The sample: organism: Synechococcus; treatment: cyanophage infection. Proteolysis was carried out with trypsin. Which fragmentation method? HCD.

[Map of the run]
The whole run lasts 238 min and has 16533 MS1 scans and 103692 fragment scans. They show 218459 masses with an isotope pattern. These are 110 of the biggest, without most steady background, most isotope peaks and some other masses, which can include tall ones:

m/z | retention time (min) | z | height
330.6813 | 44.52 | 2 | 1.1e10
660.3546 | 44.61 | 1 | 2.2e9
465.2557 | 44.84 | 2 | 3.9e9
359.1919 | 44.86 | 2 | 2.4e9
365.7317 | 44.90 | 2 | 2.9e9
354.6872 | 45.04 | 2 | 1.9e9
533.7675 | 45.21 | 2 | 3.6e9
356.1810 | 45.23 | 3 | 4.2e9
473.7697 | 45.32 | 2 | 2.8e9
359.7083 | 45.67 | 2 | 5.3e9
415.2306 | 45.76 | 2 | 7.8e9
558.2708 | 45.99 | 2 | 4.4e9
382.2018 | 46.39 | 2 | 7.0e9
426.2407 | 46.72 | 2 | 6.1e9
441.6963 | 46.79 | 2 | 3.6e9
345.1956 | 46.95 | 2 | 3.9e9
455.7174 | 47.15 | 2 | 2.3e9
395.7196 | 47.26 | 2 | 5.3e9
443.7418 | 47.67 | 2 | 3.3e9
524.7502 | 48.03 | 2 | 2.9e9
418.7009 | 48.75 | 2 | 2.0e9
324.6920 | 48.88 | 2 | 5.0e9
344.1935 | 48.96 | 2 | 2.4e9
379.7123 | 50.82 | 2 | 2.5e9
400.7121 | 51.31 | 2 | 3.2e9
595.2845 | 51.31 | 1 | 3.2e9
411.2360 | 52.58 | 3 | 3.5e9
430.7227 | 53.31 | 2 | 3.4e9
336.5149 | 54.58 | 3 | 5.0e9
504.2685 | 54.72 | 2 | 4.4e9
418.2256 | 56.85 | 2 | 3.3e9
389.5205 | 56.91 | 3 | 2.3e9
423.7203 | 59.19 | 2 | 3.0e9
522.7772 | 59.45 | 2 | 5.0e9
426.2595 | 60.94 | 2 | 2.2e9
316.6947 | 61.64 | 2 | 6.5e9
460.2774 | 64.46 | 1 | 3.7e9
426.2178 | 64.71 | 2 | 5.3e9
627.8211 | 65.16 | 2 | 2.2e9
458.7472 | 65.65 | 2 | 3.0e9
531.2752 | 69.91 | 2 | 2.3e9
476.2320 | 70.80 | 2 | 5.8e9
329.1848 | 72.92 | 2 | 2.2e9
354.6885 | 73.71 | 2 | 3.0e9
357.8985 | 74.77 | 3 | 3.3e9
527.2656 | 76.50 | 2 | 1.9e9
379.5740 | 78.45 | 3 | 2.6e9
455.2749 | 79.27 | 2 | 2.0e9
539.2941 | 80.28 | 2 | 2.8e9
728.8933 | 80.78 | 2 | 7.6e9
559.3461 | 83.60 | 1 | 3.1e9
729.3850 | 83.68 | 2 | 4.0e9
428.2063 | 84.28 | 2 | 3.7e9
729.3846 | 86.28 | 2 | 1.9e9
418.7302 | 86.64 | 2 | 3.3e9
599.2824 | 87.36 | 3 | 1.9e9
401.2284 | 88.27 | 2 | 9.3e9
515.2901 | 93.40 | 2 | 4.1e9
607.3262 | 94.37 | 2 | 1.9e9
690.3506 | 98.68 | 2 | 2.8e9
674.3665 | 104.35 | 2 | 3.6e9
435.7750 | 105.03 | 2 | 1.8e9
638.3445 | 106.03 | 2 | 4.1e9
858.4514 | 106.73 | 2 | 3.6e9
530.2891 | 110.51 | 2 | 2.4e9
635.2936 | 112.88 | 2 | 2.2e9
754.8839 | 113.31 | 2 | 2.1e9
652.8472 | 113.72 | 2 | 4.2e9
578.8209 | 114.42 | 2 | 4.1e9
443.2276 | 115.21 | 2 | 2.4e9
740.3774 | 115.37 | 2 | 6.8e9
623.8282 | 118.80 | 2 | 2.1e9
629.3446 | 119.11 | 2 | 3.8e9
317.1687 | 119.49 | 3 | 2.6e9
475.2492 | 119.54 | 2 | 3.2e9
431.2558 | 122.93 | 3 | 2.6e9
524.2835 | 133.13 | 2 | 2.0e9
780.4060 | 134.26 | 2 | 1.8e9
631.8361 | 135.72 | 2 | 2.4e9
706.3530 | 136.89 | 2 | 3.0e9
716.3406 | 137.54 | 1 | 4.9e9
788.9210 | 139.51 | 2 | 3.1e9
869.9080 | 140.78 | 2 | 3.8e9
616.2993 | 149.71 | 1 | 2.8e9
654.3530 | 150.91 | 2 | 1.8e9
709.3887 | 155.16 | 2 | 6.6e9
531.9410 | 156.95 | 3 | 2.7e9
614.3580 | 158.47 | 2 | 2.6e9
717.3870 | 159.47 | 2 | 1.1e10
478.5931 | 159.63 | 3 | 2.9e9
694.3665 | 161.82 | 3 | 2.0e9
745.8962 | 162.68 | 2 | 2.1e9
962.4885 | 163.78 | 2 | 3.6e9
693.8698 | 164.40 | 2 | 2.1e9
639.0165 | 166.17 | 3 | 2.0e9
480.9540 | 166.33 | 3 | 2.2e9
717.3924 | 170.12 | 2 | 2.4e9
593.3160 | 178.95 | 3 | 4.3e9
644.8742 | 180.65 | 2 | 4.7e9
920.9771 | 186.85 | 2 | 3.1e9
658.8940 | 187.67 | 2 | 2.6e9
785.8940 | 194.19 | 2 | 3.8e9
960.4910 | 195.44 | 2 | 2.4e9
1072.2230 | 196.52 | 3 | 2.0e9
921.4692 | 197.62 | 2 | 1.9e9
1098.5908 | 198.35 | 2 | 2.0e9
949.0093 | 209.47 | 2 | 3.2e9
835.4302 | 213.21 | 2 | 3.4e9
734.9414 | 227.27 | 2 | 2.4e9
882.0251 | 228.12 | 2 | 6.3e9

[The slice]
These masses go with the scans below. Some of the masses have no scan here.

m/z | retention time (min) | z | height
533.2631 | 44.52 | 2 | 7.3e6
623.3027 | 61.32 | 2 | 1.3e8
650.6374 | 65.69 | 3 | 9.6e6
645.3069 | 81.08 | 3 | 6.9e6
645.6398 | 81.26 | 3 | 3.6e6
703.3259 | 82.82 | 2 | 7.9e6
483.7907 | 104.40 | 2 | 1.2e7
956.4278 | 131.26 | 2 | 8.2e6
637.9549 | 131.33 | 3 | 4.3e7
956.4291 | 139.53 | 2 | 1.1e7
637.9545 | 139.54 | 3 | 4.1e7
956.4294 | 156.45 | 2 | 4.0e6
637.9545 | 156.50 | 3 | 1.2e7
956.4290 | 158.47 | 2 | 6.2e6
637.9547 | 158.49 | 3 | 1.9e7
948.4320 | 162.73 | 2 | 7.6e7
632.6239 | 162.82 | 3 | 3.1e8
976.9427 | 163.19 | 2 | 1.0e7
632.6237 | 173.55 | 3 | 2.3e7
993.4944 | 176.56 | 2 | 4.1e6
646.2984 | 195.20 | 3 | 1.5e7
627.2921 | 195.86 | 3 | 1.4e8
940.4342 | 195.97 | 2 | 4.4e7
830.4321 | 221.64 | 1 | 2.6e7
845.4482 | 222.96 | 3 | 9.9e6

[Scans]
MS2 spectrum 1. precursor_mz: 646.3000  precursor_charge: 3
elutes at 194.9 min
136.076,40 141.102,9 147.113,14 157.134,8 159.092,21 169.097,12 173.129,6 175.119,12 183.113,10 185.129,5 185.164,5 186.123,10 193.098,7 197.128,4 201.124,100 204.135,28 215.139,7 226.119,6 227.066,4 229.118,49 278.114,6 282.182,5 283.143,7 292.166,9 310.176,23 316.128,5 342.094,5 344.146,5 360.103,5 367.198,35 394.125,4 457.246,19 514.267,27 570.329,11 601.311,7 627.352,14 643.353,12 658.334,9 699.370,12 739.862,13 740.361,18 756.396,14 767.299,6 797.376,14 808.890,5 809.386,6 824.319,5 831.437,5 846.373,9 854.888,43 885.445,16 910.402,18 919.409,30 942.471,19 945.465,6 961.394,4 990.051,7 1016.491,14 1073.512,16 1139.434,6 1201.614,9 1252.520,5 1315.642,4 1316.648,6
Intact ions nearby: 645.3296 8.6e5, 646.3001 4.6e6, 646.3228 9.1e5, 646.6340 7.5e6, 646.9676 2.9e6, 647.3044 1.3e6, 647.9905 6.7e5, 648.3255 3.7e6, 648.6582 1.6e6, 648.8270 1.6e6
Top candidate: VEDDYNKMWEIFYK[Carbamidomethyl]
Assignment confidence: 35%
Also possible: VEDDYNK[Carbamidomethyl]MWEIFYK 20%; VEDDYNKMWE[Carbamidomethyl]IFYK 15%
Matched peaks (first sequence): 136.076 (immonium Y) | 159.092 (immonium W) | 186.123 (y1-H2O) | 201.124 (a2) | 204.135 (y1) | 229.118 (b2) | 278.114 (internal YN) | 316.128 (internal WE) | 342.094 (internal EDD-H2O) | 344.146 (b3) | 360.103 (internal EDD) | 367.198 (y2) | 394.125 (internal DDY) | 514.267 (y3) | 601.311 (y8(2+)) | 627.352 (y4) | 658.334 (y9(2+)) | 739.862 (y10(2+)) | 740.361 (y10(2+) iso1) | 756.396 (y5) | 797.376 (y11(2+)) | 854.888 (y12(2+)) | 910.402 (y13-H2O(2+)) | 919.409 (y13(2+)) | 942.471 (y6) | 1073.512 (y7) | 1201.614 (y8) | 1315.642 (y9) | 1316.648 (y9 iso1)

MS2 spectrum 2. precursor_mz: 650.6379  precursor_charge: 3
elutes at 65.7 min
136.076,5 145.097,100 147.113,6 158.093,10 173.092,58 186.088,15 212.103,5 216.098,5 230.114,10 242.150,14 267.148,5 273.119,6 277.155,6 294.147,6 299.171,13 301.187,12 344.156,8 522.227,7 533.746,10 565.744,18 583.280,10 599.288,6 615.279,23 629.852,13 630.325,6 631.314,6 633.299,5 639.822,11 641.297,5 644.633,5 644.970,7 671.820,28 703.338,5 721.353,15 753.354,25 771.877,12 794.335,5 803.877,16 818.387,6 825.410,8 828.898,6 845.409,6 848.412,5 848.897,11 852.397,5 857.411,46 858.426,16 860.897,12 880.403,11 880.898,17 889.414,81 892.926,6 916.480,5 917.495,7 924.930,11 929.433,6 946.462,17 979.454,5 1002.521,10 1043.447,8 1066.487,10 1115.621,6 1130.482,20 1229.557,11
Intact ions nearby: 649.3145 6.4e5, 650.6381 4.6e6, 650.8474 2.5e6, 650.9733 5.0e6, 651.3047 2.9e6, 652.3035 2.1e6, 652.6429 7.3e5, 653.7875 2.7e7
Top candidate: TAGNTYLVSGKDM[Oxidation]SSQM[Oxidation]K
Assignment confidence: 99%
Also possible: -
Matched peaks: 136.076 (immonium Y) | 145.097 (a2) | 147.113 (y1) | 173.092 (b2) | 212.103 (b3-H2O) | 216.098 (internal NT) | 230.114 (b3) | 273.119 (internal GNT) | 277.155 (internal YL) | 294.147 (y2) | 344.156 (b4) | 522.227 (y9(2+)) | 533.746 (y10-CH4SO(2+)) | 565.744 (y10(2+)) | 583.280 (y11-CH4SO(2+)) | 615.279 (y11(2+)) | 639.822 (y12-CH4SO(2+)) | 644.633 (parent-H2O(3+)) | 644.970 (parent-H2O(3+) iso1) | 671.820 (y12(2+)) | 703.338 (b7-H2O) | 721.353 (b7) | 753.354 (y13(2+)) | 771.877 (y14-CH4SO(2+)) | 794.335 (y7-CH4SO) | 803.877 (y14(2+)) | 828.898 (y15-CH4SO(2+)) | 857.411 (y16-CH4SO(2+)) | 860.897 (y15(2+)) | 880.403 (y16-H2O(2+)) | 880.898 (y16-NH3(2+)) | 889.414 (y16(2+)) | 892.926 (y17-CH4SO(2+)) | 924.930 (y17(2+)) | 946.462 (b10-H2O) | 979.454 (y9-CH4SO) | 1043.447 (y9) | 1066.487 (y10-CH4SO) | 1130.482 (y10) | 1229.557 (y11)

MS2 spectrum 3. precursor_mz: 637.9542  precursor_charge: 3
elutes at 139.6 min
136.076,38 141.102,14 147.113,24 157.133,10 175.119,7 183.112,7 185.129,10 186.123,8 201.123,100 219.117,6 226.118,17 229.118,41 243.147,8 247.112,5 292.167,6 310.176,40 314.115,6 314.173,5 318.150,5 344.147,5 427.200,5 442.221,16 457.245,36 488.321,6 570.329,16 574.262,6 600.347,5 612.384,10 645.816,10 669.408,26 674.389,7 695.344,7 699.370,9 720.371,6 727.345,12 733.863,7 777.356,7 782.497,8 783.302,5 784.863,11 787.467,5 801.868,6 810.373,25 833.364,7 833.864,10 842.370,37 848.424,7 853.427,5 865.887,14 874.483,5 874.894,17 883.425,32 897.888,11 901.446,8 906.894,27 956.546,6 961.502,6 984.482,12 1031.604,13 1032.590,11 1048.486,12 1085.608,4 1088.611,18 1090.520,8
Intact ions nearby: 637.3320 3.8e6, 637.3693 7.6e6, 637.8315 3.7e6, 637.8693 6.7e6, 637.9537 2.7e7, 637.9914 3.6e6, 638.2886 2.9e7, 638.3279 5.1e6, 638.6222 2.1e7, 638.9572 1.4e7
Top candidate: VEDDYNKM[Oxidation]W[Oxidation]EIFYK
Assignment confidence: 90%
Also possible: -
Matched peaks: 136.076 (immonium Y) | 147.113 (y1) | 201.123 (a2) | 229.118 (b2) | 243.147 (internal NK) | 292.167 (y2-H2O) | 310.176 (y2) | 344.147 (b3) | 442.221 (y6-H2O(2+)) | 457.245 (y3) | 570.329 (y4) | 645.816 (y9(2+)) | 695.344 (y10-CH4SO(2+)) | 699.370 (y5) | 727.345 (y10(2+)) | 784.863 (y11(2+)) | 810.373 (y12-CH4SO(2+)) | 833.364 (y12-H2O(2+)) | 833.864 (y12-NH3(2+)) | 842.370 (y12(2+)) | 874.894 (y13-CH4SO(2+)) | 897.888 (y13-H2O(2+)) | 901.446 (y6) | 906.894 (y13(2+)) | 984.482 (y7-CH4SO) | 1048.486 (y7)

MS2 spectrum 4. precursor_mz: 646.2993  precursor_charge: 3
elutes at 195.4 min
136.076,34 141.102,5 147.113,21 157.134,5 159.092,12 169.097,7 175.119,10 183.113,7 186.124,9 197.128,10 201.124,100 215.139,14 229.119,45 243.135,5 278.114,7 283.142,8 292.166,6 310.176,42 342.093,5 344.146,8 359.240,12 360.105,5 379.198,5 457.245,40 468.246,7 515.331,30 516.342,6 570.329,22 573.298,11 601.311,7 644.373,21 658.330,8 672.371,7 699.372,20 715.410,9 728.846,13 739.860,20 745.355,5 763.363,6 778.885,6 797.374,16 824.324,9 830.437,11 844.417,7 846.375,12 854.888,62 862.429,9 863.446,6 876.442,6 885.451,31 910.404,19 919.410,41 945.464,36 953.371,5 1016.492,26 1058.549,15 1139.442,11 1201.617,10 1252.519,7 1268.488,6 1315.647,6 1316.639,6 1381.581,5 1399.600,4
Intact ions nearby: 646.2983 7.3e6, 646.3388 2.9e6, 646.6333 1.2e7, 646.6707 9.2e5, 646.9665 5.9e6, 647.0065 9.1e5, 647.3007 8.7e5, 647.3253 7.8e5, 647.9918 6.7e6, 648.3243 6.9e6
Compared with scan 3, the neutral mass is about 25.04 Da heavier. The peaks in common include scan 3's b2, b3, y1, y2, y3, y4 and y5. Shifted by that mass, divided by the ion's charge: scan 3's y9(2+) to 658.330, y10(2+) to 739.860, y11(2+) to 797.374, y12(2+) to 854.888, y13(2+) to 919.410.
Top candidate: VEDDYNK[Carbamidomethyl]MWEIFYK
Assignment confidence: 90%
Also possible: -
Matched peaks: 136.076 (immonium Y) | 147.113 (y1) | 159.092 (immonium W) | 201.124 (a2) | 215.139 (internal EI-CO) | 229.119 (b2) | 243.135 (internal EI) | 278.114 (internal YN) | 292.166 (y2-H2O) | 310.176 (y2) | 342.093 (internal EDD-H2O) | 344.146 (b3) | 360.105 (internal EDD) | 457.245 (y3) | 570.329 (y4) | 601.311 (y8(2+)) | 658.330 (y9(2+)) | 699.372 (y5) | 739.860 (y10(2+)) | 797.374 (y11(2+)) | 846.375 (y12-NH3(2+)) | 854.888 (y12(2+)) | 885.451 (y6) | 910.404 (y13-H2O(2+)) | 919.410 (y13(2+)) | 1016.492 (y7) | 1201.617 (y8) | 1315.647 (y9)

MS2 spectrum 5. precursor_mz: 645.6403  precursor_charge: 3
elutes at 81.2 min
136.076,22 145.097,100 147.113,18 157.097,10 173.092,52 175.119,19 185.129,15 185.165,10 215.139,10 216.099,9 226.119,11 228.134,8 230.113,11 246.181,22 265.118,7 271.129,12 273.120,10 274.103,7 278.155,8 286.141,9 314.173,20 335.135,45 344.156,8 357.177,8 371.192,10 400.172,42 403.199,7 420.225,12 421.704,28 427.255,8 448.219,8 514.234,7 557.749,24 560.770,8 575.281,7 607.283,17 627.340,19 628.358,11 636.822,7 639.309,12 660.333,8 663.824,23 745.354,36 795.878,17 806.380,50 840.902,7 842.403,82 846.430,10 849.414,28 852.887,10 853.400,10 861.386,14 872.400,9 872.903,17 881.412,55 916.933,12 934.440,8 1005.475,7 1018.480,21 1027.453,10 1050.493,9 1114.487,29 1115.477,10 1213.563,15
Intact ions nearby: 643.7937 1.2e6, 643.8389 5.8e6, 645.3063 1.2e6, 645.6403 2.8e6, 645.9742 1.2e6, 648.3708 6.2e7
Top candidate: TAGNTYLVSGKDM[Oxidation]SSQMK isolated at M+1
Assignment confidence: 95%
Also possible: TAGNTYLVSGKDMSSQM[Oxidation]K isolated at M+1 5%
Matched peaks (first sequence): 136.076 (immonium Y) | 145.097 (a2) | 147.113 (y1) | 173.092 (b2) | 216.099 (internal NT) | 230.113 (b3) | 265.118 (internal TY) | 273.120 (internal GNT) | 278.155 (y2) | 344.156 (b4) | 514.234 (y9(2+)) | 557.749 (y10(2+)) | 575.281 (y11-CH4SO(2+)) | 607.283 (y11(2+)) | 639.309 (parent-H2O(3+)) | 663.824 (y12(2+)) | 745.354 (y13(2+)) | 795.878 (y14(2+)) | 849.414 (y16-CH4SO(2+)) | 872.400 (y16-H2O(2+)) | 872.903 (y16-NH3(2+)) | 881.412 (y16(2+)) | 916.933 (y17(2+)) | 1027.453 (y9) | 1050.493 (y10-CH4SO) | 1114.487 (y10) | 1213.563 (y11)

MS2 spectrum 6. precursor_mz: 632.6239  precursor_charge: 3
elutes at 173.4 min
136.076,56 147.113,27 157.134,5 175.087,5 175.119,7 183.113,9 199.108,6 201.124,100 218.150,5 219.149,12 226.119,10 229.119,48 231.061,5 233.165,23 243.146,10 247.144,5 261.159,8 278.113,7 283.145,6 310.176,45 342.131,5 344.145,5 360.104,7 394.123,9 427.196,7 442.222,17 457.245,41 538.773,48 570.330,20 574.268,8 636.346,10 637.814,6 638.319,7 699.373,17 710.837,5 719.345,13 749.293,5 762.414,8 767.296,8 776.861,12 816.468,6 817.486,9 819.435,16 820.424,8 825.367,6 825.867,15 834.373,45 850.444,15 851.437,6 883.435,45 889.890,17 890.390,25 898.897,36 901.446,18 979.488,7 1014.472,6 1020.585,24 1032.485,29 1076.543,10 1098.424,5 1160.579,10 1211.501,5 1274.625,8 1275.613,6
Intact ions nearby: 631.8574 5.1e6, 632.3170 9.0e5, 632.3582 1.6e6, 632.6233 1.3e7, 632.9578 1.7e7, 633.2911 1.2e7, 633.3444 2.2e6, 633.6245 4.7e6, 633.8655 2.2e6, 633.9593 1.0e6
Against scan 3, the neutral mass is about 15.99 Da lighter. Recurring here: that scan's b2, b3, y1, y2, y3, y4 and y5. Moved by the same mass, divided by the ion's charge: that scan's y7 to 1032.485, y9(2+) to 637.814, y10(2+) to 719.345, y11(2+) to 776.861, y12(2+) to 834.373.
Top candidate: VEDDYNKM[Oxidation]WEIFYK
Assignment confidence: 75%
Also possible: VEDDYNKMW[Oxidation]EIFYK 25%
Matched peaks (first sequence): 136.076 (immonium Y) | 147.113 (y1) | 201.124 (a2) | 229.119 (b2) | 231.061 (internal DD) | 233.165 (internal IF-CO) | 243.146 (internal NK) | 261.159 (internal IF) | 278.113 (internal YN) | 310.176 (y2) | 344.145 (b3) | 360.104 (internal EDD) | 394.123 (internal DDY) | 457.245 (y3) | 570.330 (y4) | 637.814 (y9(2+)) | 638.319 (y9(2+) iso1) | 699.373 (y5) | 710.837 (y10-NH3(2+)) | 719.345 (y10(2+)) | 776.861 (y11(2+)) | 825.367 (y12-H2O(2+)) | 825.867 (y12-NH3(2+)) | 834.373 (y12(2+)) | 889.890 (y13-H2O(2+)) | 890.390 (y13-NH3(2+)) | 898.897 (y13(2+)) | 1014.472 (y7-H2O) | 1032.485 (y7) | 1160.579 (y8) | 1274.625 (y9)

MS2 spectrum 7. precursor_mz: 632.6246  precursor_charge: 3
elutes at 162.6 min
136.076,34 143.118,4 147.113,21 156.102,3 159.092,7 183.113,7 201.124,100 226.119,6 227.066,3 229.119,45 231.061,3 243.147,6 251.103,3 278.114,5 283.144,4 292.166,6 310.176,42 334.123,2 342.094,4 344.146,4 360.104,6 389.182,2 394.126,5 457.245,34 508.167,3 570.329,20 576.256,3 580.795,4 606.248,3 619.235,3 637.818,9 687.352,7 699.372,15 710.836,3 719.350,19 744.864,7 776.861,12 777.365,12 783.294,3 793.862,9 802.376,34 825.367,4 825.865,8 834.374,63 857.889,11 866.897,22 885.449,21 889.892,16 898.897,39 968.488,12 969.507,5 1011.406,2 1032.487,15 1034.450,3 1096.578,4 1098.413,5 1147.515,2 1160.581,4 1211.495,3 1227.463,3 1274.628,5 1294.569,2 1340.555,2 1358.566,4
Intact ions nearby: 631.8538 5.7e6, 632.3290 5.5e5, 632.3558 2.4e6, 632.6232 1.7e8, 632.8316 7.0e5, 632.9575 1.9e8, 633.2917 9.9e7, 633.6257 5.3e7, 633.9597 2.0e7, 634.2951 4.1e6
Compared with scan 3, the neutral mass is about 15.99 Da lighter. Shared peaks include scan 3's b2, b3, y1, y2, y3, y4 and y5. Shifted by that mass, divided by the ion's charge: that scan's y6 to 885.449, y7 to 1032.487, y9(2+) to 637.818, y10(2+) to 719.350, y11(2+) to 776.861.
Top candidate: VEDDYNKM[Oxidation]WEIFYK
Assignment confidence: 99%
Also possible: -
Matched peaks: 136.076 (immonium Y) | 147.113 (y1) | 159.092 (immonium W) | 201.124 (a2) | 229.119 (b2) | 231.061 (internal DD) | 243.147 (internal NK) | 278.114 (internal YN) | 292.166 (y2-H2O) | 310.176 (y2) | 334.123 (internal M[Oxidation]W) | 342.094 (internal EDD-H2O) | 344.146 (b3) | 360.104 (internal EDD) | 394.126 (internal DDY) | 457.245 (y3) | 508.167 (internal DDYN) | 570.329 (y4) | 580.795 (y8(2+)) | 637.818 (y9(2+)) | 687.352 (y10-CH4SO(2+)) | 699.372 (y5) | 710.836 (y10-NH3(2+)) | 719.350 (y10(2+)) | 744.864 (y11-CH4SO(2+)) | 776.861 (y11(2+)) | 777.365 (y11(2+) iso1) | 802.376 (y12-CH4SO(2+)) | 825.367 (y12-H2O(2+)) | 825.865 (y12-NH3(2+)) | 834.374 (y12(2+)) | 866.897 (y13-CH4SO(2+)) | 885.449 (y6) | 889.892 (y13-H2O(2+)) | 898.897 (y13(2+)) | 968.488 (y7-CH4SO) | 1011.406 (b8) | 1032.487 (y7) | 1096.578 (y8-CH4SO) | 1160.581 (y8) | 1274.628 (y9)

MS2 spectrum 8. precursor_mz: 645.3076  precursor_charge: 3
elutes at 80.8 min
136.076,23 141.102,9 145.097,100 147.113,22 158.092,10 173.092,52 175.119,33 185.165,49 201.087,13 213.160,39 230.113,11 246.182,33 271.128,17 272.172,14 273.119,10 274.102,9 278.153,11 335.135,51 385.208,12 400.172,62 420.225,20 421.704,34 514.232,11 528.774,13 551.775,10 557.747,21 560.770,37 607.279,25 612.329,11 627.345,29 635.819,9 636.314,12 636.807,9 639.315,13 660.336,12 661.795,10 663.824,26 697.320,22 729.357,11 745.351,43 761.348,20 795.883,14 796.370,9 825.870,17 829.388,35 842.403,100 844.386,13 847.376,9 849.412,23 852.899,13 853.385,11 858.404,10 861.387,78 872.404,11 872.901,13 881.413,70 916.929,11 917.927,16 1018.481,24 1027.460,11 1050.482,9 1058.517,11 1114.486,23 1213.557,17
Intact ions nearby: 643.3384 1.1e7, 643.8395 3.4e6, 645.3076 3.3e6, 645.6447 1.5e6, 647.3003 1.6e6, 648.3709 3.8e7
Relative to scan 2, this peptide measures about 15.99 Da lighter. Recurring here: scan 2's b2, b3 and y1. Shifted by that mass, divided by the ion's charge: scan 2's y2 to 278.153, y9 to 1027.460, y9(2+) to 514.232, y10 to 1114.486, y10(2+) to 557.747.
Top candidate: TAGNTYLVSGKDM[Oxidation]SSQMK
Assignment confidence: 90%
Also possible: TAGNTYLVSGKDMSSQM[Oxidation]K 5%
Matched peaks (first sequence): 136.076 (immonium Y) | 145.097 (a2) | 147.113 (y1) | 173.092 (b2) | 230.113 (b3) | 273.119 (internal GNT) | 278.153 (y2) | 514.232 (y9(2+)) | 557.747 (y10(2+)) | 607.279 (y11(2+)) | 663.824 (y12(2+)) | 745.351 (y13(2+)) | 795.883 (y14(2+)) | 844.386 (y15-NH3(2+)) | 849.412 (y16-CH4SO(2+)) | 852.899 (y15(2+)) | 872.404 (y16-H2O(2+)) | 872.901 (y16-NH3(2+)) | 881.413 (y16(2+)) | 916.929 (y17(2+)) | 1027.460 (y9) | 1050.482 (y10-CH4SO) | 1114.486 (y10) | 1213.557 (y11)

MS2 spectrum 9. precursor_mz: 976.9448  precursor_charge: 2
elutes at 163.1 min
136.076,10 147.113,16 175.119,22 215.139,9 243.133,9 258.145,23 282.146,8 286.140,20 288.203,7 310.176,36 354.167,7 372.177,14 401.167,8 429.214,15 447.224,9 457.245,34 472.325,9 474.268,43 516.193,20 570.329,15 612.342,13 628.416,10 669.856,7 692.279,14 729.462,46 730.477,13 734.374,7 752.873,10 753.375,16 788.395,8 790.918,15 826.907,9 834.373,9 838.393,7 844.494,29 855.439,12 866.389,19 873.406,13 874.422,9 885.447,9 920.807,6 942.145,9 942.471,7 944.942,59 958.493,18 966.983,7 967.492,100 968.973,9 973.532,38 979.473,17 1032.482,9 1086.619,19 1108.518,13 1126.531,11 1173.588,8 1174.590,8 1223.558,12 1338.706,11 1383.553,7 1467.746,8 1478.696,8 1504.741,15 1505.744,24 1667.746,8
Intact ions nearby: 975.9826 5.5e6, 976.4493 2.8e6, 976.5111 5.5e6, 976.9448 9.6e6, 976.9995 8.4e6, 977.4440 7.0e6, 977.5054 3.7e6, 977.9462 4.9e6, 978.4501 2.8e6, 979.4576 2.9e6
Relative to scan 3, the neutral mass is about 41.03 Da heavier. Shared peaks include that scan's y1, y2, y3 and y4.
Top candidate: [Carbamidomethyl]-VEDDYNKM[Oxidation]WEIFYK
Assignment confidence: 60%
Also possible: VE[Carbamidomethyl]DDYNKM[Oxidation]WEIFYK 10%
Matched peaks (first sequence): 136.076 (immonium Y) | 147.113 (y1) | 258.145 (a2) | 286.140 (b2) | 310.176 (y2) | 401.167 (b3) | 429.214 (internal WEI) | 457.245 (y3) | 516.193 (b4) | 570.329 (y4) | 692.279 (b10(2+)) | 834.373 (y12(2+)) | 885.447 (y6) | 944.942 (parent-CH4SO(2+)) | 1032.482 (y7) | 1383.553 (b10) | 1667.746 (y12)

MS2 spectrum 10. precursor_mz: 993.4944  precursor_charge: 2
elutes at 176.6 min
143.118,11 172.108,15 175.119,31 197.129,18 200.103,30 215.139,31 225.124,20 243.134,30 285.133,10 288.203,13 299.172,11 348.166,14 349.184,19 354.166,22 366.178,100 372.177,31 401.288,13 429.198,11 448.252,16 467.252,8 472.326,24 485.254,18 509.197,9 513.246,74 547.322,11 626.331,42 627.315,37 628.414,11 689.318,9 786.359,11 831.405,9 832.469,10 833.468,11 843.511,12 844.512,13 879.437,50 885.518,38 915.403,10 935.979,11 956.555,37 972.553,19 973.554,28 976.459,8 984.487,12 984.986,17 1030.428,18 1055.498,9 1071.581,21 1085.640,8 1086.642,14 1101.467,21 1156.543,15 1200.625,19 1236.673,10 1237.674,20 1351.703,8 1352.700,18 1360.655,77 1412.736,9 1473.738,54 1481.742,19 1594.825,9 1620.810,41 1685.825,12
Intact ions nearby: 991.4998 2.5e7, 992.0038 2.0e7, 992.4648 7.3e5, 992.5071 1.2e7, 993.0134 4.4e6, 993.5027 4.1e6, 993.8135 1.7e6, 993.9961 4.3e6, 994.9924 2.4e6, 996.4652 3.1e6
Top candidate: DLHFIC[Carbamidomethyl]EDAPLQVVSSR
Assignment confidence: 99%
Also possible: -
Matched peaks: 175.119 (y1) | 285.133 (internal HF) | 348.166 (b3-H2O) | 349.184 (y3) | 366.178 (b3) | 448.252 (y4) | 485.254 (a4) | 513.246 (b4) | 547.322 (y5) | 626.331 (b5) | 786.359 (b6) | 879.437 (y15(2+)) | 885.518 (y8) | 915.403 (b7) | 935.979 (y16(2+)) | 956.555 (y9) | 984.487 (parent-H2O(2+)) | 984.986 (parent-NH3(2+)) | 1030.428 (b8) | 1071.581 (y10) | 1101.467 (b9) | 1200.625 (y11) | 1360.655 (y12) | 1473.738 (y13) | 1620.810 (y14)

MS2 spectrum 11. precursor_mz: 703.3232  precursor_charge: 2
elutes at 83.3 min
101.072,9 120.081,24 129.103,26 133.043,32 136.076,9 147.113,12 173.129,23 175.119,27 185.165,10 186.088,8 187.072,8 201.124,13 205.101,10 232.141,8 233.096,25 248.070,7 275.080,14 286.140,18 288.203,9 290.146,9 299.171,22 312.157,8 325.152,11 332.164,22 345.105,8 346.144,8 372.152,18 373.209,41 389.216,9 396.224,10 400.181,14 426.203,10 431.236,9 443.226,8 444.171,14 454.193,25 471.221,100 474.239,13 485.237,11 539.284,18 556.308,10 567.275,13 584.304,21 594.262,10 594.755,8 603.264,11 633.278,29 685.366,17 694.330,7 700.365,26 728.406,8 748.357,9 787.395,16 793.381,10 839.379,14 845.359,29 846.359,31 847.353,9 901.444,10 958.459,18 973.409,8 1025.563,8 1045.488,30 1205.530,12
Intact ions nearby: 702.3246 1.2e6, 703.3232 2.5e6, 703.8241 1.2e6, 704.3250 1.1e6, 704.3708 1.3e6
Top candidate: SLC[Carbamidomethyl]SGNSPDVVDR
Assignment confidence: 99%
Also possible: -
Matched peaks: 133.043 (immonium C(cam)) | 173.129 (a2) | 175.119 (y1) | 201.124 (b2) | 290.146 (y2) | 312.157 (internal PDV) | 389.216 (y3) | 471.221 (y9-NH3(2+)) | 594.262 (y11-H2O(2+)) | 594.755 (y11-NH3(2+)) | 603.264 (y11(2+)) | 700.365 (y6) | 787.395 (y7) | 901.444 (y8) | 958.459 (y9) | 1045.488 (y10) | 1205.530 (y11)

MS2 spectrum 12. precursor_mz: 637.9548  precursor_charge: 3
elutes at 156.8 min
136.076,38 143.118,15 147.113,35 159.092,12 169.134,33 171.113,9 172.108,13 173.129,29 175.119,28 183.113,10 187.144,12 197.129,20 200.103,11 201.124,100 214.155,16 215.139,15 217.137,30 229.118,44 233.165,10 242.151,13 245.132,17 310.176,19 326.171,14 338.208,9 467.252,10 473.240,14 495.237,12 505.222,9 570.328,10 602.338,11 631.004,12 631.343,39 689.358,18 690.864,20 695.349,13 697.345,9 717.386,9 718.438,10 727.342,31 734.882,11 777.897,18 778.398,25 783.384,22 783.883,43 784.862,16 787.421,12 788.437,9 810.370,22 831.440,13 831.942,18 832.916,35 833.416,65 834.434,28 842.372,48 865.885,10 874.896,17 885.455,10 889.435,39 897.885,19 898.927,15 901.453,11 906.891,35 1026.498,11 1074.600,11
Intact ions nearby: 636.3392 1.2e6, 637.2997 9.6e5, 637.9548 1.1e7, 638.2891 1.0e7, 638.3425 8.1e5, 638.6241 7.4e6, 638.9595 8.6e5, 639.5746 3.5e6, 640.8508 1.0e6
Relative to scan 4, this peptide measures about 25.03 Da lighter. Shared peaks include scan 4's b2, y1, y2, y4 and y6. Shifted by that mass, divided by the ion's charge: that scan's y10(2+) to 727.342, y11(2+) to 784.862, y12(2+) to 842.372, y13(2+) to 906.891.
Top candidate: VEDDYNKM[Dioxidation]WEIFYK
Assignment confidence: 85%
Also possible: -
Matched peaks: 136.076 (immonium Y) | 147.113 (y1) | 159.092 (immonium W) | 201.124 (a2) | 229.118 (b2) | 310.176 (y2) | 570.328 (y4) | 727.342 (y10(2+)) | 784.862 (y11(2+)) | 842.372 (y12(2+)) | 885.455 (y6) | 897.885 (y13-H2O(2+)) | 906.891 (y13(2+))

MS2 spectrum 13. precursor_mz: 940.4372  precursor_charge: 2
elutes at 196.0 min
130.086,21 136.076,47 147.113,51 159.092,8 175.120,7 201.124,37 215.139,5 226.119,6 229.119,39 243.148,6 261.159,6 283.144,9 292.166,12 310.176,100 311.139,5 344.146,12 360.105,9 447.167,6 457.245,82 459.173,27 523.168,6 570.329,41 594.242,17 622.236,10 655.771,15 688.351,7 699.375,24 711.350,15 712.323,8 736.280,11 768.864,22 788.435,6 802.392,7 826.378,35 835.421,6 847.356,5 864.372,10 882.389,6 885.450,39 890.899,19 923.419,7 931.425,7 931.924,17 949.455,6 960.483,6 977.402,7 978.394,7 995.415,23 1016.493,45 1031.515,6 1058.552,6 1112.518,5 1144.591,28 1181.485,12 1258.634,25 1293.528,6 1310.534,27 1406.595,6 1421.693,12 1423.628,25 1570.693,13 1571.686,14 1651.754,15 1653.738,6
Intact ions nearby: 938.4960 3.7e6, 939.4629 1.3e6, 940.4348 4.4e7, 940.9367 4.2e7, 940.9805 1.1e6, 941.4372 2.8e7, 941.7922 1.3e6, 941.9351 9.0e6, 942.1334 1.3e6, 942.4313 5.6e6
Compared with scan 4, the neutral mass is about 57.02 Da lighter. The peaks in common include that scan's b3, y1, y2, y3, y4, y5, y6 and y7. Moved by the same mass, divided by the ion's charge: that scan's y8 to 1144.591, y9 to 1258.634, y10(2+) to 711.350, y11(2+) to 768.864, y12(2+) to 826.378.
Top candidate: VEDDYNKMWEIFYK
Assignment confidence: 99%
Also possible: -
Matched peaks: 130.086 (y1-NH3) | 136.076 (immonium Y) | 147.113 (y1) | 159.092 (immonium W) | 201.124 (a2) | 229.119 (b2) | 243.148 (internal NK) | 261.159 (internal IF) | 283.144 (internal FY-CO) | 292.166 (y2-H2O) | 310.176 (y2) | 311.139 (internal FY) | 344.146 (b3) | 360.105 (internal EDD) | 447.167 (internal MWE) | 457.245 (y3) | 459.173 (b4) | 523.168 (internal EDDY) | 570.329 (y4) | 594.242 (a5) | 622.236 (b5) | 655.771 (b10(2+)) | 699.375 (y5) | 711.350 (y10(2+)) | 736.280 (b6) | 768.864 (y11(2+)) | 826.378 (y12(2+)) | 847.356 (b7-NH3) | 864.372 (b7) | 882.389 (y13-NH3(2+)) | 885.450 (y6) | 890.899 (y13(2+)) | 931.425 (parent-H2O(2+)) | 931.924 (parent-NH3(2+)) | 977.402 (b8-H2O) | 978.394 (b8-NH3) | 995.415 (b8) | 1016.493 (y7) | 1144.591 (y8) | 1181.485 (b9) | 1258.634 (y9) | 1310.534 (b10) | 1406.595 (b11-NH3) | 1421.693 (y10) | 1423.628 (b11) | 1570.693 (b12) | 1571.686 (b12 iso1) | 1651.754 (y12)

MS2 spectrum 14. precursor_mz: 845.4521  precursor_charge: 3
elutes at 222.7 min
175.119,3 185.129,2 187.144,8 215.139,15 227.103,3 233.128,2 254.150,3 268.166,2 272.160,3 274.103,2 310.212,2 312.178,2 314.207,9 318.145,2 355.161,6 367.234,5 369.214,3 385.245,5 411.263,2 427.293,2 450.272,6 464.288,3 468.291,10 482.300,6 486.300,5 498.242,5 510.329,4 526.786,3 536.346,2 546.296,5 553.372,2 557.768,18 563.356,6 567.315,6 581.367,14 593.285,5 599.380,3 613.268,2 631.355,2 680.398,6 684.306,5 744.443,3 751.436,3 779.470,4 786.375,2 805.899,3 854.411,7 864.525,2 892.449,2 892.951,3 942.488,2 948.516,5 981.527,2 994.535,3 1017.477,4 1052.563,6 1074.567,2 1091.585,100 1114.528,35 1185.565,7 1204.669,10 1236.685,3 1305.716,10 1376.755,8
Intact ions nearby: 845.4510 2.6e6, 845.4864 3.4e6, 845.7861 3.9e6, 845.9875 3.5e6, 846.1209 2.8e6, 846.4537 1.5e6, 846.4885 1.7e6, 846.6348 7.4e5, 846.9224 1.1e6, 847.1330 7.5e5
Top candidate: LAPEQLVLVSDALAPYGLADGEHR
Assignment confidence: 99%
Also possible: -
Matched peaks: 175.119 (y1) | 185.129 (b2) | 274.103 (internal SDA) | 312.178 (y2) | 318.145 (internal PYG) | 355.161 (internal PEQ) | 498.242 (y4) | 557.768 (y10(2+)) | 567.315 (internal PEQLV) | 593.285 (y11(2+)) | 613.268 (y5) | 680.398 (internal PEQLVL) | 684.306 (y6) | 751.436 (b7) | 786.375 (y15(2+)) | 854.411 (y8) | 864.525 (b8) | 892.449 (y17(2+)) | 892.951 (y17(2+) iso1) | 1017.477 (y9) | 1114.528 (y10) | 1185.565 (y11) | 1236.685 (b12)

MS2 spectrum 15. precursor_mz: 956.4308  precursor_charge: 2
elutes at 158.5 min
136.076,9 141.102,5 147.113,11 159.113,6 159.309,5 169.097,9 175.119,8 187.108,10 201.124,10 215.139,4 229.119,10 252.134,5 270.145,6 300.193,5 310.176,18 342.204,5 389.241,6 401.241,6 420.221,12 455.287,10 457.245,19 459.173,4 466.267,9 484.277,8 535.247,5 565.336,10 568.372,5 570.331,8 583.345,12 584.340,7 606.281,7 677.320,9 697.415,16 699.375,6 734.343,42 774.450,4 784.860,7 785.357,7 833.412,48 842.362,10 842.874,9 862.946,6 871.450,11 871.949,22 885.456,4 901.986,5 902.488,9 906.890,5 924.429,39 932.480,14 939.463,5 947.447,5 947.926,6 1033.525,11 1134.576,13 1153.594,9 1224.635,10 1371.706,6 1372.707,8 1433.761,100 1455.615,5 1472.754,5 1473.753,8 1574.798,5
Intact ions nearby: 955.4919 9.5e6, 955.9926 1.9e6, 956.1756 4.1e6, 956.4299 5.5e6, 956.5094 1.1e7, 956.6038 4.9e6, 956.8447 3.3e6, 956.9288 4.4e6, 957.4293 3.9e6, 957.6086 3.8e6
Same neutral mass as scan 12, in a different charge state, but 2 min later. Recurring here: scan 12's b2, y1, y2, y4, y6, y11(2+) and y13(2+).
Top candidate: VEDDYNKM[Dioxidation]WEIFYK
Assignment confidence: 85%
Also possible: -
Matched peaks: 136.076 (immonium Y) | 147.113 (y1) | 201.124 (a2) | 229.119 (b2) | 310.176 (y2) | 457.245 (y3) | 459.173 (b4) | 570.331 (y4) | 699.375 (y5) | 784.860 (y11(2+)) | 785.357 (y11(2+) iso1) | 885.456 (y6) | 906.890 (y13(2+)) | 1455.615 (b11)

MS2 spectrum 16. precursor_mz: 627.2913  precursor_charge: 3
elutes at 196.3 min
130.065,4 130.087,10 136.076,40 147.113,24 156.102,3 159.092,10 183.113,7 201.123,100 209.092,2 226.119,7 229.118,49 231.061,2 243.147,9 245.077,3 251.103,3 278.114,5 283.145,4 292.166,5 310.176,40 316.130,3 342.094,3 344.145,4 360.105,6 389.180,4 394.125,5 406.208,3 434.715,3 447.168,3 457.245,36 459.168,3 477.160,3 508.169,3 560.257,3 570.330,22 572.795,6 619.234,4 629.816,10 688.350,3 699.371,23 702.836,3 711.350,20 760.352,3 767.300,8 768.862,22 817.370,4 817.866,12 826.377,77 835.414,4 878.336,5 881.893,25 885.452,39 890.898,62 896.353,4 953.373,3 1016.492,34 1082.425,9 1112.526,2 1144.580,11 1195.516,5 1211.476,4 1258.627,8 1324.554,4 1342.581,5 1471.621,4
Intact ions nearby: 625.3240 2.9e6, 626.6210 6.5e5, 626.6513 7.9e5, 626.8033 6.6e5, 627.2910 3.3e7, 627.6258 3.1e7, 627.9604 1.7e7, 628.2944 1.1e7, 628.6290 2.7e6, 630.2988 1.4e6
Same neutral mass as scan 13, at another charge and at about the same time. Shared peaks include that scan's y6, y7, y8, y9, y10(2+), y11(2+), y12(2+) and y13(2+).
Top candidate: VEDDYNKMWEIFYK
Assignment confidence: 99%
Also possible: -
Matched peaks: 130.087 (y1-NH3) | 136.076 (immonium Y) | 147.113 (y1) | 159.092 (immonium W) | 201.123 (a2) | 229.118 (b2) | 231.061 (internal DD) | 243.147 (internal NK) | 245.077 (internal ED) | 278.114 (internal YN) | 292.166 (y2-H2O) | 310.176 (y2) | 316.130 (internal WE) | 342.094 (internal EDD-H2O) | 344.145 (b3) | 360.105 (internal EDD) | 394.125 (internal DDY) | 406.208 (internal YNK) | 434.715 (y6-NH3(2+)) | 447.168 (internal MWE) | 457.245 (y3) | 459.168 (b4) | 508.169 (internal DDYN) | 560.257 (internal MWEI) | 570.330 (y4) | 572.795 (y8(2+)) | 629.816 (y9(2+)) | 699.371 (y5) | 702.836 (y10-NH3(2+)) | 711.350 (y10(2+)) | 760.352 (y11-NH3(2+)) | 768.862 (y11(2+)) | 817.370 (y12-H2O(2+)) | 817.866 (y12-NH3(2+)) | 826.377 (y12(2+)) | 881.893 (y13-H2O(2+)) | 885.452 (y6) | 890.898 (y13(2+)) | 1016.492 (y7) | 1144.580 (y8) | 1258.627 (y9)

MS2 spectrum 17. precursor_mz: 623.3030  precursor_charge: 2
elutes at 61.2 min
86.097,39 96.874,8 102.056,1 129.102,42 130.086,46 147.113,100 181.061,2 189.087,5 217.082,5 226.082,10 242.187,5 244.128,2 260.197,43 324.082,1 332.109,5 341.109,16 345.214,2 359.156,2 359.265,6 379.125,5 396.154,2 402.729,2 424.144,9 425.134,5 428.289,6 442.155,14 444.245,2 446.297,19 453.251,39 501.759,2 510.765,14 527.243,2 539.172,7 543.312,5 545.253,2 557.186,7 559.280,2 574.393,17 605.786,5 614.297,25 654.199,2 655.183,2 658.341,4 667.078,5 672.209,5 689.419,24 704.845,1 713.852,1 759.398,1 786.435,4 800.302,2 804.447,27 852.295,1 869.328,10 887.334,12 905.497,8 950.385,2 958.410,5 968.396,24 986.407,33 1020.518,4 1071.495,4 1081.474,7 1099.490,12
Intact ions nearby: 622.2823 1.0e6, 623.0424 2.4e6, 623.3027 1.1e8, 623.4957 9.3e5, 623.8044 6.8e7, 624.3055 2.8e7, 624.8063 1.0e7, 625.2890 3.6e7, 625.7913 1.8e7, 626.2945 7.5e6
Top candidate: [Gln->pyro-Glu]-QNDTDDKSVIK
Assignment confidence: 99%
Also possible: -
Matched peaks: 86.097 (immonium L/I) | 129.102 (y1-H2O) | 130.086 (y1-NH3) | 147.113 (y1) | 189.087 (internal DT-CO) | 217.082 (internal DT) | 226.082 (b2) | 242.187 (y2-H2O) | 244.128 (internal DK) | 260.197 (y2) | 324.082 (b3-NH3) | 332.109 (internal DTD) | 341.109 (b3) | 345.214 (y6(2+)) | 359.156 (internal DDK) | 359.265 (y3) | 402.729 (y7(2+)) | 424.144 (b4-H2O) | 425.134 (b4-NH3) | 428.289 (y4-H2O) | 442.155 (b4) | 444.245 (y8-H2O(2+)) | 446.297 (y4) | 453.251 (y8(2+)) | 501.759 (y9-H2O(2+)) | 510.765 (y9(2+)) | 539.172 (b5-H2O) | 557.186 (b5) | 574.393 (y5) | 614.297 (parent-H2O(2+)) | 654.199 (b6-H2O) | 655.183 (b6-NH3) | 672.209 (b6) | 689.419 (y6) | 786.435 (y7-H2O) | 800.302 (b7) | 804.447 (y7) | 869.328 (b8-H2O) | 887.334 (b8) | 905.497 (y8) | 958.410 (a9) | 968.396 (b9-H2O) | 986.407 (b9) | 1020.518 (y9) | 1071.495 (a10) | 1081.474 (b10-H2O) | 1099.490 (b10)

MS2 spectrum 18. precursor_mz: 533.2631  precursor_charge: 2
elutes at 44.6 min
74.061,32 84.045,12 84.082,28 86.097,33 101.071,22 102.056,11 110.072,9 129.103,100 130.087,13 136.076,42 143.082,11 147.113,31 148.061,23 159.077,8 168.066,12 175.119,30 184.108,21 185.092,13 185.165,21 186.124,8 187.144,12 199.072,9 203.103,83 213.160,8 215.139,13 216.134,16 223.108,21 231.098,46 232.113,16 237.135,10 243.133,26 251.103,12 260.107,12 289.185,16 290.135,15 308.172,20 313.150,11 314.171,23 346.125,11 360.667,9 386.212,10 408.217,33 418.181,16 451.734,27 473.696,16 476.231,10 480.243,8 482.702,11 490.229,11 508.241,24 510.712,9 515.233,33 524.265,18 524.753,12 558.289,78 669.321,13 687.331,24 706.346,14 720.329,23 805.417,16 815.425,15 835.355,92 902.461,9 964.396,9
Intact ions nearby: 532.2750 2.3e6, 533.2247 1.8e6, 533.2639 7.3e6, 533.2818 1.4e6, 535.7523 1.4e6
Top candidate: YSKEPGDAAK
Assignment confidence: 99%
Also possible: -
Matched peaks: 84.045 (immonium E-H2O) | 84.082 (immonium K-NH3) | 102.056 (immonium E) | 129.103 (y1-H2O) | 130.087 (y1-NH3) | 136.076 (immonium Y) | 147.113 (y1) | 223.108 (a2) | 251.103 (b2) | 289.185 (y3) | 408.217 (y8(2+)) | 451.734 (y9(2+)) | 480.243 (a4) | 490.229 (b4-H2O) | 508.241 (b4) | 524.265 (parent-H2O(2+)) | 524.753 (parent-NH3(2+)) | 558.289 (y6) | 669.321 (y7-H2O) | 687.331 (y7) | 815.425 (y8) | 902.461 (y9)

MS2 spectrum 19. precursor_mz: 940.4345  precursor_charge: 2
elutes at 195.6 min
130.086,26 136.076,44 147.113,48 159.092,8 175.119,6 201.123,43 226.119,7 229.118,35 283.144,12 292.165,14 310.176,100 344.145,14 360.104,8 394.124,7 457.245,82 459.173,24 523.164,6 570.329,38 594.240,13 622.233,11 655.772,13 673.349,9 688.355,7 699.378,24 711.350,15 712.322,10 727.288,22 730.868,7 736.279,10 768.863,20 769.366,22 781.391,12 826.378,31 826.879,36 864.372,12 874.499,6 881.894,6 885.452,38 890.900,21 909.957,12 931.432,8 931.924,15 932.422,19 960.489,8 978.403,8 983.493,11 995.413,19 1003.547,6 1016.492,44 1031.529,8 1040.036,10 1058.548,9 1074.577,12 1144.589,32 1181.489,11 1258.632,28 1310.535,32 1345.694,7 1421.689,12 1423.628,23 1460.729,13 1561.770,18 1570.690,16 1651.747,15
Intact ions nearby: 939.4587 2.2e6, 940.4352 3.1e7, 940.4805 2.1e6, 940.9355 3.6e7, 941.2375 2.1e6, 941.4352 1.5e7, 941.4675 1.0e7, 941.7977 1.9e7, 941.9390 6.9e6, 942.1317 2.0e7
Same neutral mass as scan 16, at another charge. Shared peaks include that scan's y6, y7, y8, y9, y10(2+), y11(2+), y12(2+) and y13(2+).
Top candidate: VEDDYNKMWEIFYK
Assignment confidence: 99%
Also possible: -
Matched peaks: 130.086 (y1-NH3) | 136.076 (immonium Y) | 147.113 (y1) | 159.092 (immonium W) | 201.123 (a2) | 229.118 (b2) | 292.165 (y2-H2O) | 310.176 (y2) | 344.145 (b3) | 360.104 (internal EDD) | 394.124 (internal DDY) | 457.245 (y3) | 459.173 (b4) | 523.164 (internal EDDY) | 570.329 (y4) | 594.240 (a5) | 622.233 (b5) | 655.772 (b10(2+)) | 699.378 (y5) | 711.350 (y10(2+)) | 736.279 (b6) | 768.863 (y11(2+)) | 769.366 (y11(2+) iso1) | 826.378 (y12(2+)) | 826.879 (y12(2+) iso1) | 864.372 (b7) | 881.894 (y13-H2O(2+)) | 885.452 (y6) | 890.900 (y13(2+)) | 931.432 (parent-H2O(2+)) | 931.924 (parent-NH3(2+)) | 932.422 (parent-NH3(2+) iso1) | 995.413 (b8) | 1016.492 (y7) | 1144.589 (y8) | 1181.489 (b9) | 1258.632 (y9) | 1310.535 (b10) | 1421.689 (y10) | 1423.628 (b11) | 1570.690 (b12) | 1651.747 (y12)

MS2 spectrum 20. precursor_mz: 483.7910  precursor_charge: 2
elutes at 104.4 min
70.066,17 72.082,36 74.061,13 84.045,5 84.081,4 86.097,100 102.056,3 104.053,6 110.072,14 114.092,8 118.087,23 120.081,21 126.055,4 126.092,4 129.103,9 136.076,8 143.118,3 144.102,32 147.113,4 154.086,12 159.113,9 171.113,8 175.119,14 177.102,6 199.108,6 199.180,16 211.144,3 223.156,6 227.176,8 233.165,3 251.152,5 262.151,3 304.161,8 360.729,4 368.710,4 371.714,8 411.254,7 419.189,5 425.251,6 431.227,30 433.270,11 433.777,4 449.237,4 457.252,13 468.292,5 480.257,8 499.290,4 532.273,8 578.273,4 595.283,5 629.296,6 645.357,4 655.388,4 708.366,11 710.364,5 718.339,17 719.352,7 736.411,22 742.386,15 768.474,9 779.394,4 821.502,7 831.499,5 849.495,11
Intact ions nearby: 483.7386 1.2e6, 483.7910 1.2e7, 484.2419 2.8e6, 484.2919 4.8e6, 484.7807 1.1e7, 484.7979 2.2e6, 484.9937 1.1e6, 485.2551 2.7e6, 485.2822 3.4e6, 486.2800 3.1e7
Top candidate: TPLRPGGGIV
Assignment confidence: 99%
Also possible: -
Matched peaks: 70.066 (immonium P) | 72.082 (immonium V) | 74.061 (a1) | 86.097 (immonium L/I) | 118.087 (y1) | 171.113 (a2) | 199.108 (b2) | 211.144 (internal PL) | 368.710 (b8(2+)) | 425.251 (b9(2+)) | 433.270 (y9(2+)) | 468.292 (b4) | 499.290 (y6) | 655.388 (y7) | 736.411 (b8) | 768.474 (y8) | 821.502 (a9) | 849.495 (b9)

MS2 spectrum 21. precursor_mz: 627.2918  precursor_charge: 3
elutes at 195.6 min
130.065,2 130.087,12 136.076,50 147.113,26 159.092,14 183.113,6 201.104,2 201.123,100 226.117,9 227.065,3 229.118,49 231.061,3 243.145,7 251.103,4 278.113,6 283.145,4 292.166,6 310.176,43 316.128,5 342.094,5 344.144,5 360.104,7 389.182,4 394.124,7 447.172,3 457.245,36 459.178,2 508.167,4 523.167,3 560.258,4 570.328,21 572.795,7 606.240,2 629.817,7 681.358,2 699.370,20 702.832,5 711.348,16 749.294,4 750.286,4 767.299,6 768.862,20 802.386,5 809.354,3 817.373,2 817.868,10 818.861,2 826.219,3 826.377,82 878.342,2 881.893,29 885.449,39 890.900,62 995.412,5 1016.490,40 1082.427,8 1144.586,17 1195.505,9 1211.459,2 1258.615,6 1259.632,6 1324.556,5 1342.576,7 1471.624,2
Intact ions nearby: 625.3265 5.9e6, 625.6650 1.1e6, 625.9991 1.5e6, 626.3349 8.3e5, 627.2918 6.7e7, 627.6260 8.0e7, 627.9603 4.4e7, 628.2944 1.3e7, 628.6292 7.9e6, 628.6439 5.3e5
The same neutral mass as scan 19, in a different charge state and at about the same time. Shared peaks include scan 19's y5, y6, y7, y8, y10(2+), y11(2+), y12(2+) and y13(2+).
Top candidate: VEDDYNKMWEIFYK
Assignment confidence: 99%
Also possible: -
Matched peaks: 130.087 (y1-NH3) | 136.076 (immonium Y) | 147.113 (y1) | 159.092 (immonium W) | 201.123 (a2) | 229.118 (b2) | 231.061 (internal DD) | 243.145 (internal NK) | 278.113 (internal YN) | 292.166 (y2-H2O) | 310.176 (y2) | 316.128 (internal WE) | 342.094 (internal EDD-H2O) | 344.144 (b3) | 360.104 (internal EDD) | 394.124 (internal DDY) | 447.172 (internal MWE) | 457.245 (y3) | 508.167 (internal DDYN) | 523.167 (internal EDDY) | 570.328 (y4) | 572.795 (y8(2+)) | 629.817 (y9(2+)) | 681.358 (y5-H2O) | 699.370 (y5) | 702.832 (y10-NH3(2+)) | 711.348 (y10(2+)) | 768.862 (y11(2+)) | 817.373 (y12-H2O(2+)) | 817.868 (y12-NH3(2+)) | 826.377 (y12(2+)) | 881.893 (y13-H2O(2+)) | 885.449 (y6) | 890.900 (y13(2+)) | 995.412 (b8) | 1016.490 (y7) | 1144.586 (y8)

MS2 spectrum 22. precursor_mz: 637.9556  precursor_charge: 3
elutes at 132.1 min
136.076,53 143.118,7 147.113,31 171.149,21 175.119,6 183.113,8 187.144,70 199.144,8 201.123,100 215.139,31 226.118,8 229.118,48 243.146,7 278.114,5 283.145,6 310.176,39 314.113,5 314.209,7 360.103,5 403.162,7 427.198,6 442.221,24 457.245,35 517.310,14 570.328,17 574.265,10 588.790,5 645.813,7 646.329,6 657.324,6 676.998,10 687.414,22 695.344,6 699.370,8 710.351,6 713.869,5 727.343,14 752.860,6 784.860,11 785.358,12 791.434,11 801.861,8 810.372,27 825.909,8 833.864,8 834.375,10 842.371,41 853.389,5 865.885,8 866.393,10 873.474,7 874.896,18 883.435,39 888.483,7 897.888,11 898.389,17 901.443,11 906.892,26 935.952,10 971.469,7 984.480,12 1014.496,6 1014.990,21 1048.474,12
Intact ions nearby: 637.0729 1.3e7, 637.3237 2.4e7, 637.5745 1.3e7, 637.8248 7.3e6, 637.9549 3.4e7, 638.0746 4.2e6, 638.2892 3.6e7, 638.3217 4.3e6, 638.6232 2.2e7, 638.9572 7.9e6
The same precursor as scan 3, but 7 min earlier. Shared peaks include that scan's y5, y6, y7, y9(2+), y10(2+), y11(2+), y12(2+) and y13(2+).
Top candidate: VEDDYNKM[Oxidation]W[Oxidation]EIFYK
Assignment confidence: 90%
Also possible: -
Matched peaks: 136.076 (immonium Y) | 147.113 (y1) | 201.123 (a2) | 229.118 (b2) | 243.146 (internal NK) | 278.114 (internal YN) | 310.176 (y2) | 360.103 (internal EDD) | 442.221 (y6-H2O(2+)) | 457.245 (y3) | 570.328 (y4) | 588.790 (y8(2+)) | 645.813 (y9(2+)) | 695.344 (y10-CH4SO(2+)) | 699.370 (y5) | 727.343 (y10(2+)) | 752.860 (y11-CH4SO(2+)) | 784.860 (y11(2+)) | 785.358 (y11(2+) iso1) | 810.372 (y12-CH4SO(2+)) | 833.864 (y12-NH3(2+)) | 842.371 (y12(2+)) | 874.896 (y13-CH4SO(2+)) | 883.435 (y6-H2O) | 897.888 (y13-H2O(2+)) | 898.389 (y13-H2O(2+) iso1) | 901.443 (y6) | 906.892 (y13(2+)) | 984.480 (y7-CH4SO) | 1048.474 (y7)

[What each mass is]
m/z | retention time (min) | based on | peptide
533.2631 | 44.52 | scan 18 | YSKEPGDAAK
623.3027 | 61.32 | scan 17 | [Gln->pyro-Glu]-QNDTDDKSVIK
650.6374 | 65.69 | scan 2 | TAGNTYLVSGKDM[Oxidation]SSQM[Oxidation]K
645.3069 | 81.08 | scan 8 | TAGNTYLVSGKDM[Oxidation]SSQMK (site uncertain)
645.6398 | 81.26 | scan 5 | TAGNTYLVSGKDM[Oxidation]SSQMK isolated at M+1 (site uncertain)
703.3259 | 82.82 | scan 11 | SLC[Carbamidomethyl]SGNSPDVVDR
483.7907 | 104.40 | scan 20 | TPLRPGGGIV
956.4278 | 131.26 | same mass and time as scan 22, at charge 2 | VEDDYNKM[Oxidation]W[Oxidation]EIFYK
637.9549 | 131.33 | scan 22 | VEDDYNKM[Oxidation]W[Oxidation]EIFYK
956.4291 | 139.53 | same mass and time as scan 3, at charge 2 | VEDDYNKM[Oxidation]W[Oxidation]EIFYK
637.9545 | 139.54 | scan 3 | VEDDYNKM[Oxidation]W[Oxidation]EIFYK
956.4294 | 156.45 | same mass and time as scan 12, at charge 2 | VEDDYNKM[Dioxidation]WEIFYK
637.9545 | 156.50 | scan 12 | VEDDYNKM[Dioxidation]WEIFYK
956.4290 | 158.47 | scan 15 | VEDDYNKM[Dioxidation]WEIFYK
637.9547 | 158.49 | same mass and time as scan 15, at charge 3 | VEDDYNKM[Dioxidation]WEIFYK
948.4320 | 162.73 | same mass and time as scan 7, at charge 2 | VEDDYNKM[Oxidation]WEIFYK
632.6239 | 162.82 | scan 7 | VEDDYNKM[Oxidation]WEIFYK
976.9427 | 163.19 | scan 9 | [Carbamidomethyl]-VEDDYNKM[Oxidation]WEIFYK (uncertain)
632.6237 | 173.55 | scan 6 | VEDDYNKM[Oxidation]WEIFYK (site uncertain)
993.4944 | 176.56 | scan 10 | DLHFIC[Carbamidomethyl]EDAPLQVVSSR
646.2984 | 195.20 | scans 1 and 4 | VEDDYNK[Carbamidomethyl]MWEIFYK
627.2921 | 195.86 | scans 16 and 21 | VEDDYNKMWEIFYK
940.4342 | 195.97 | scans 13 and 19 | VEDDYNKMWEIFYK
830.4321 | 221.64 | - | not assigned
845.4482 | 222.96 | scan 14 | LAPEQLVLVSDALAPYGLADGEHR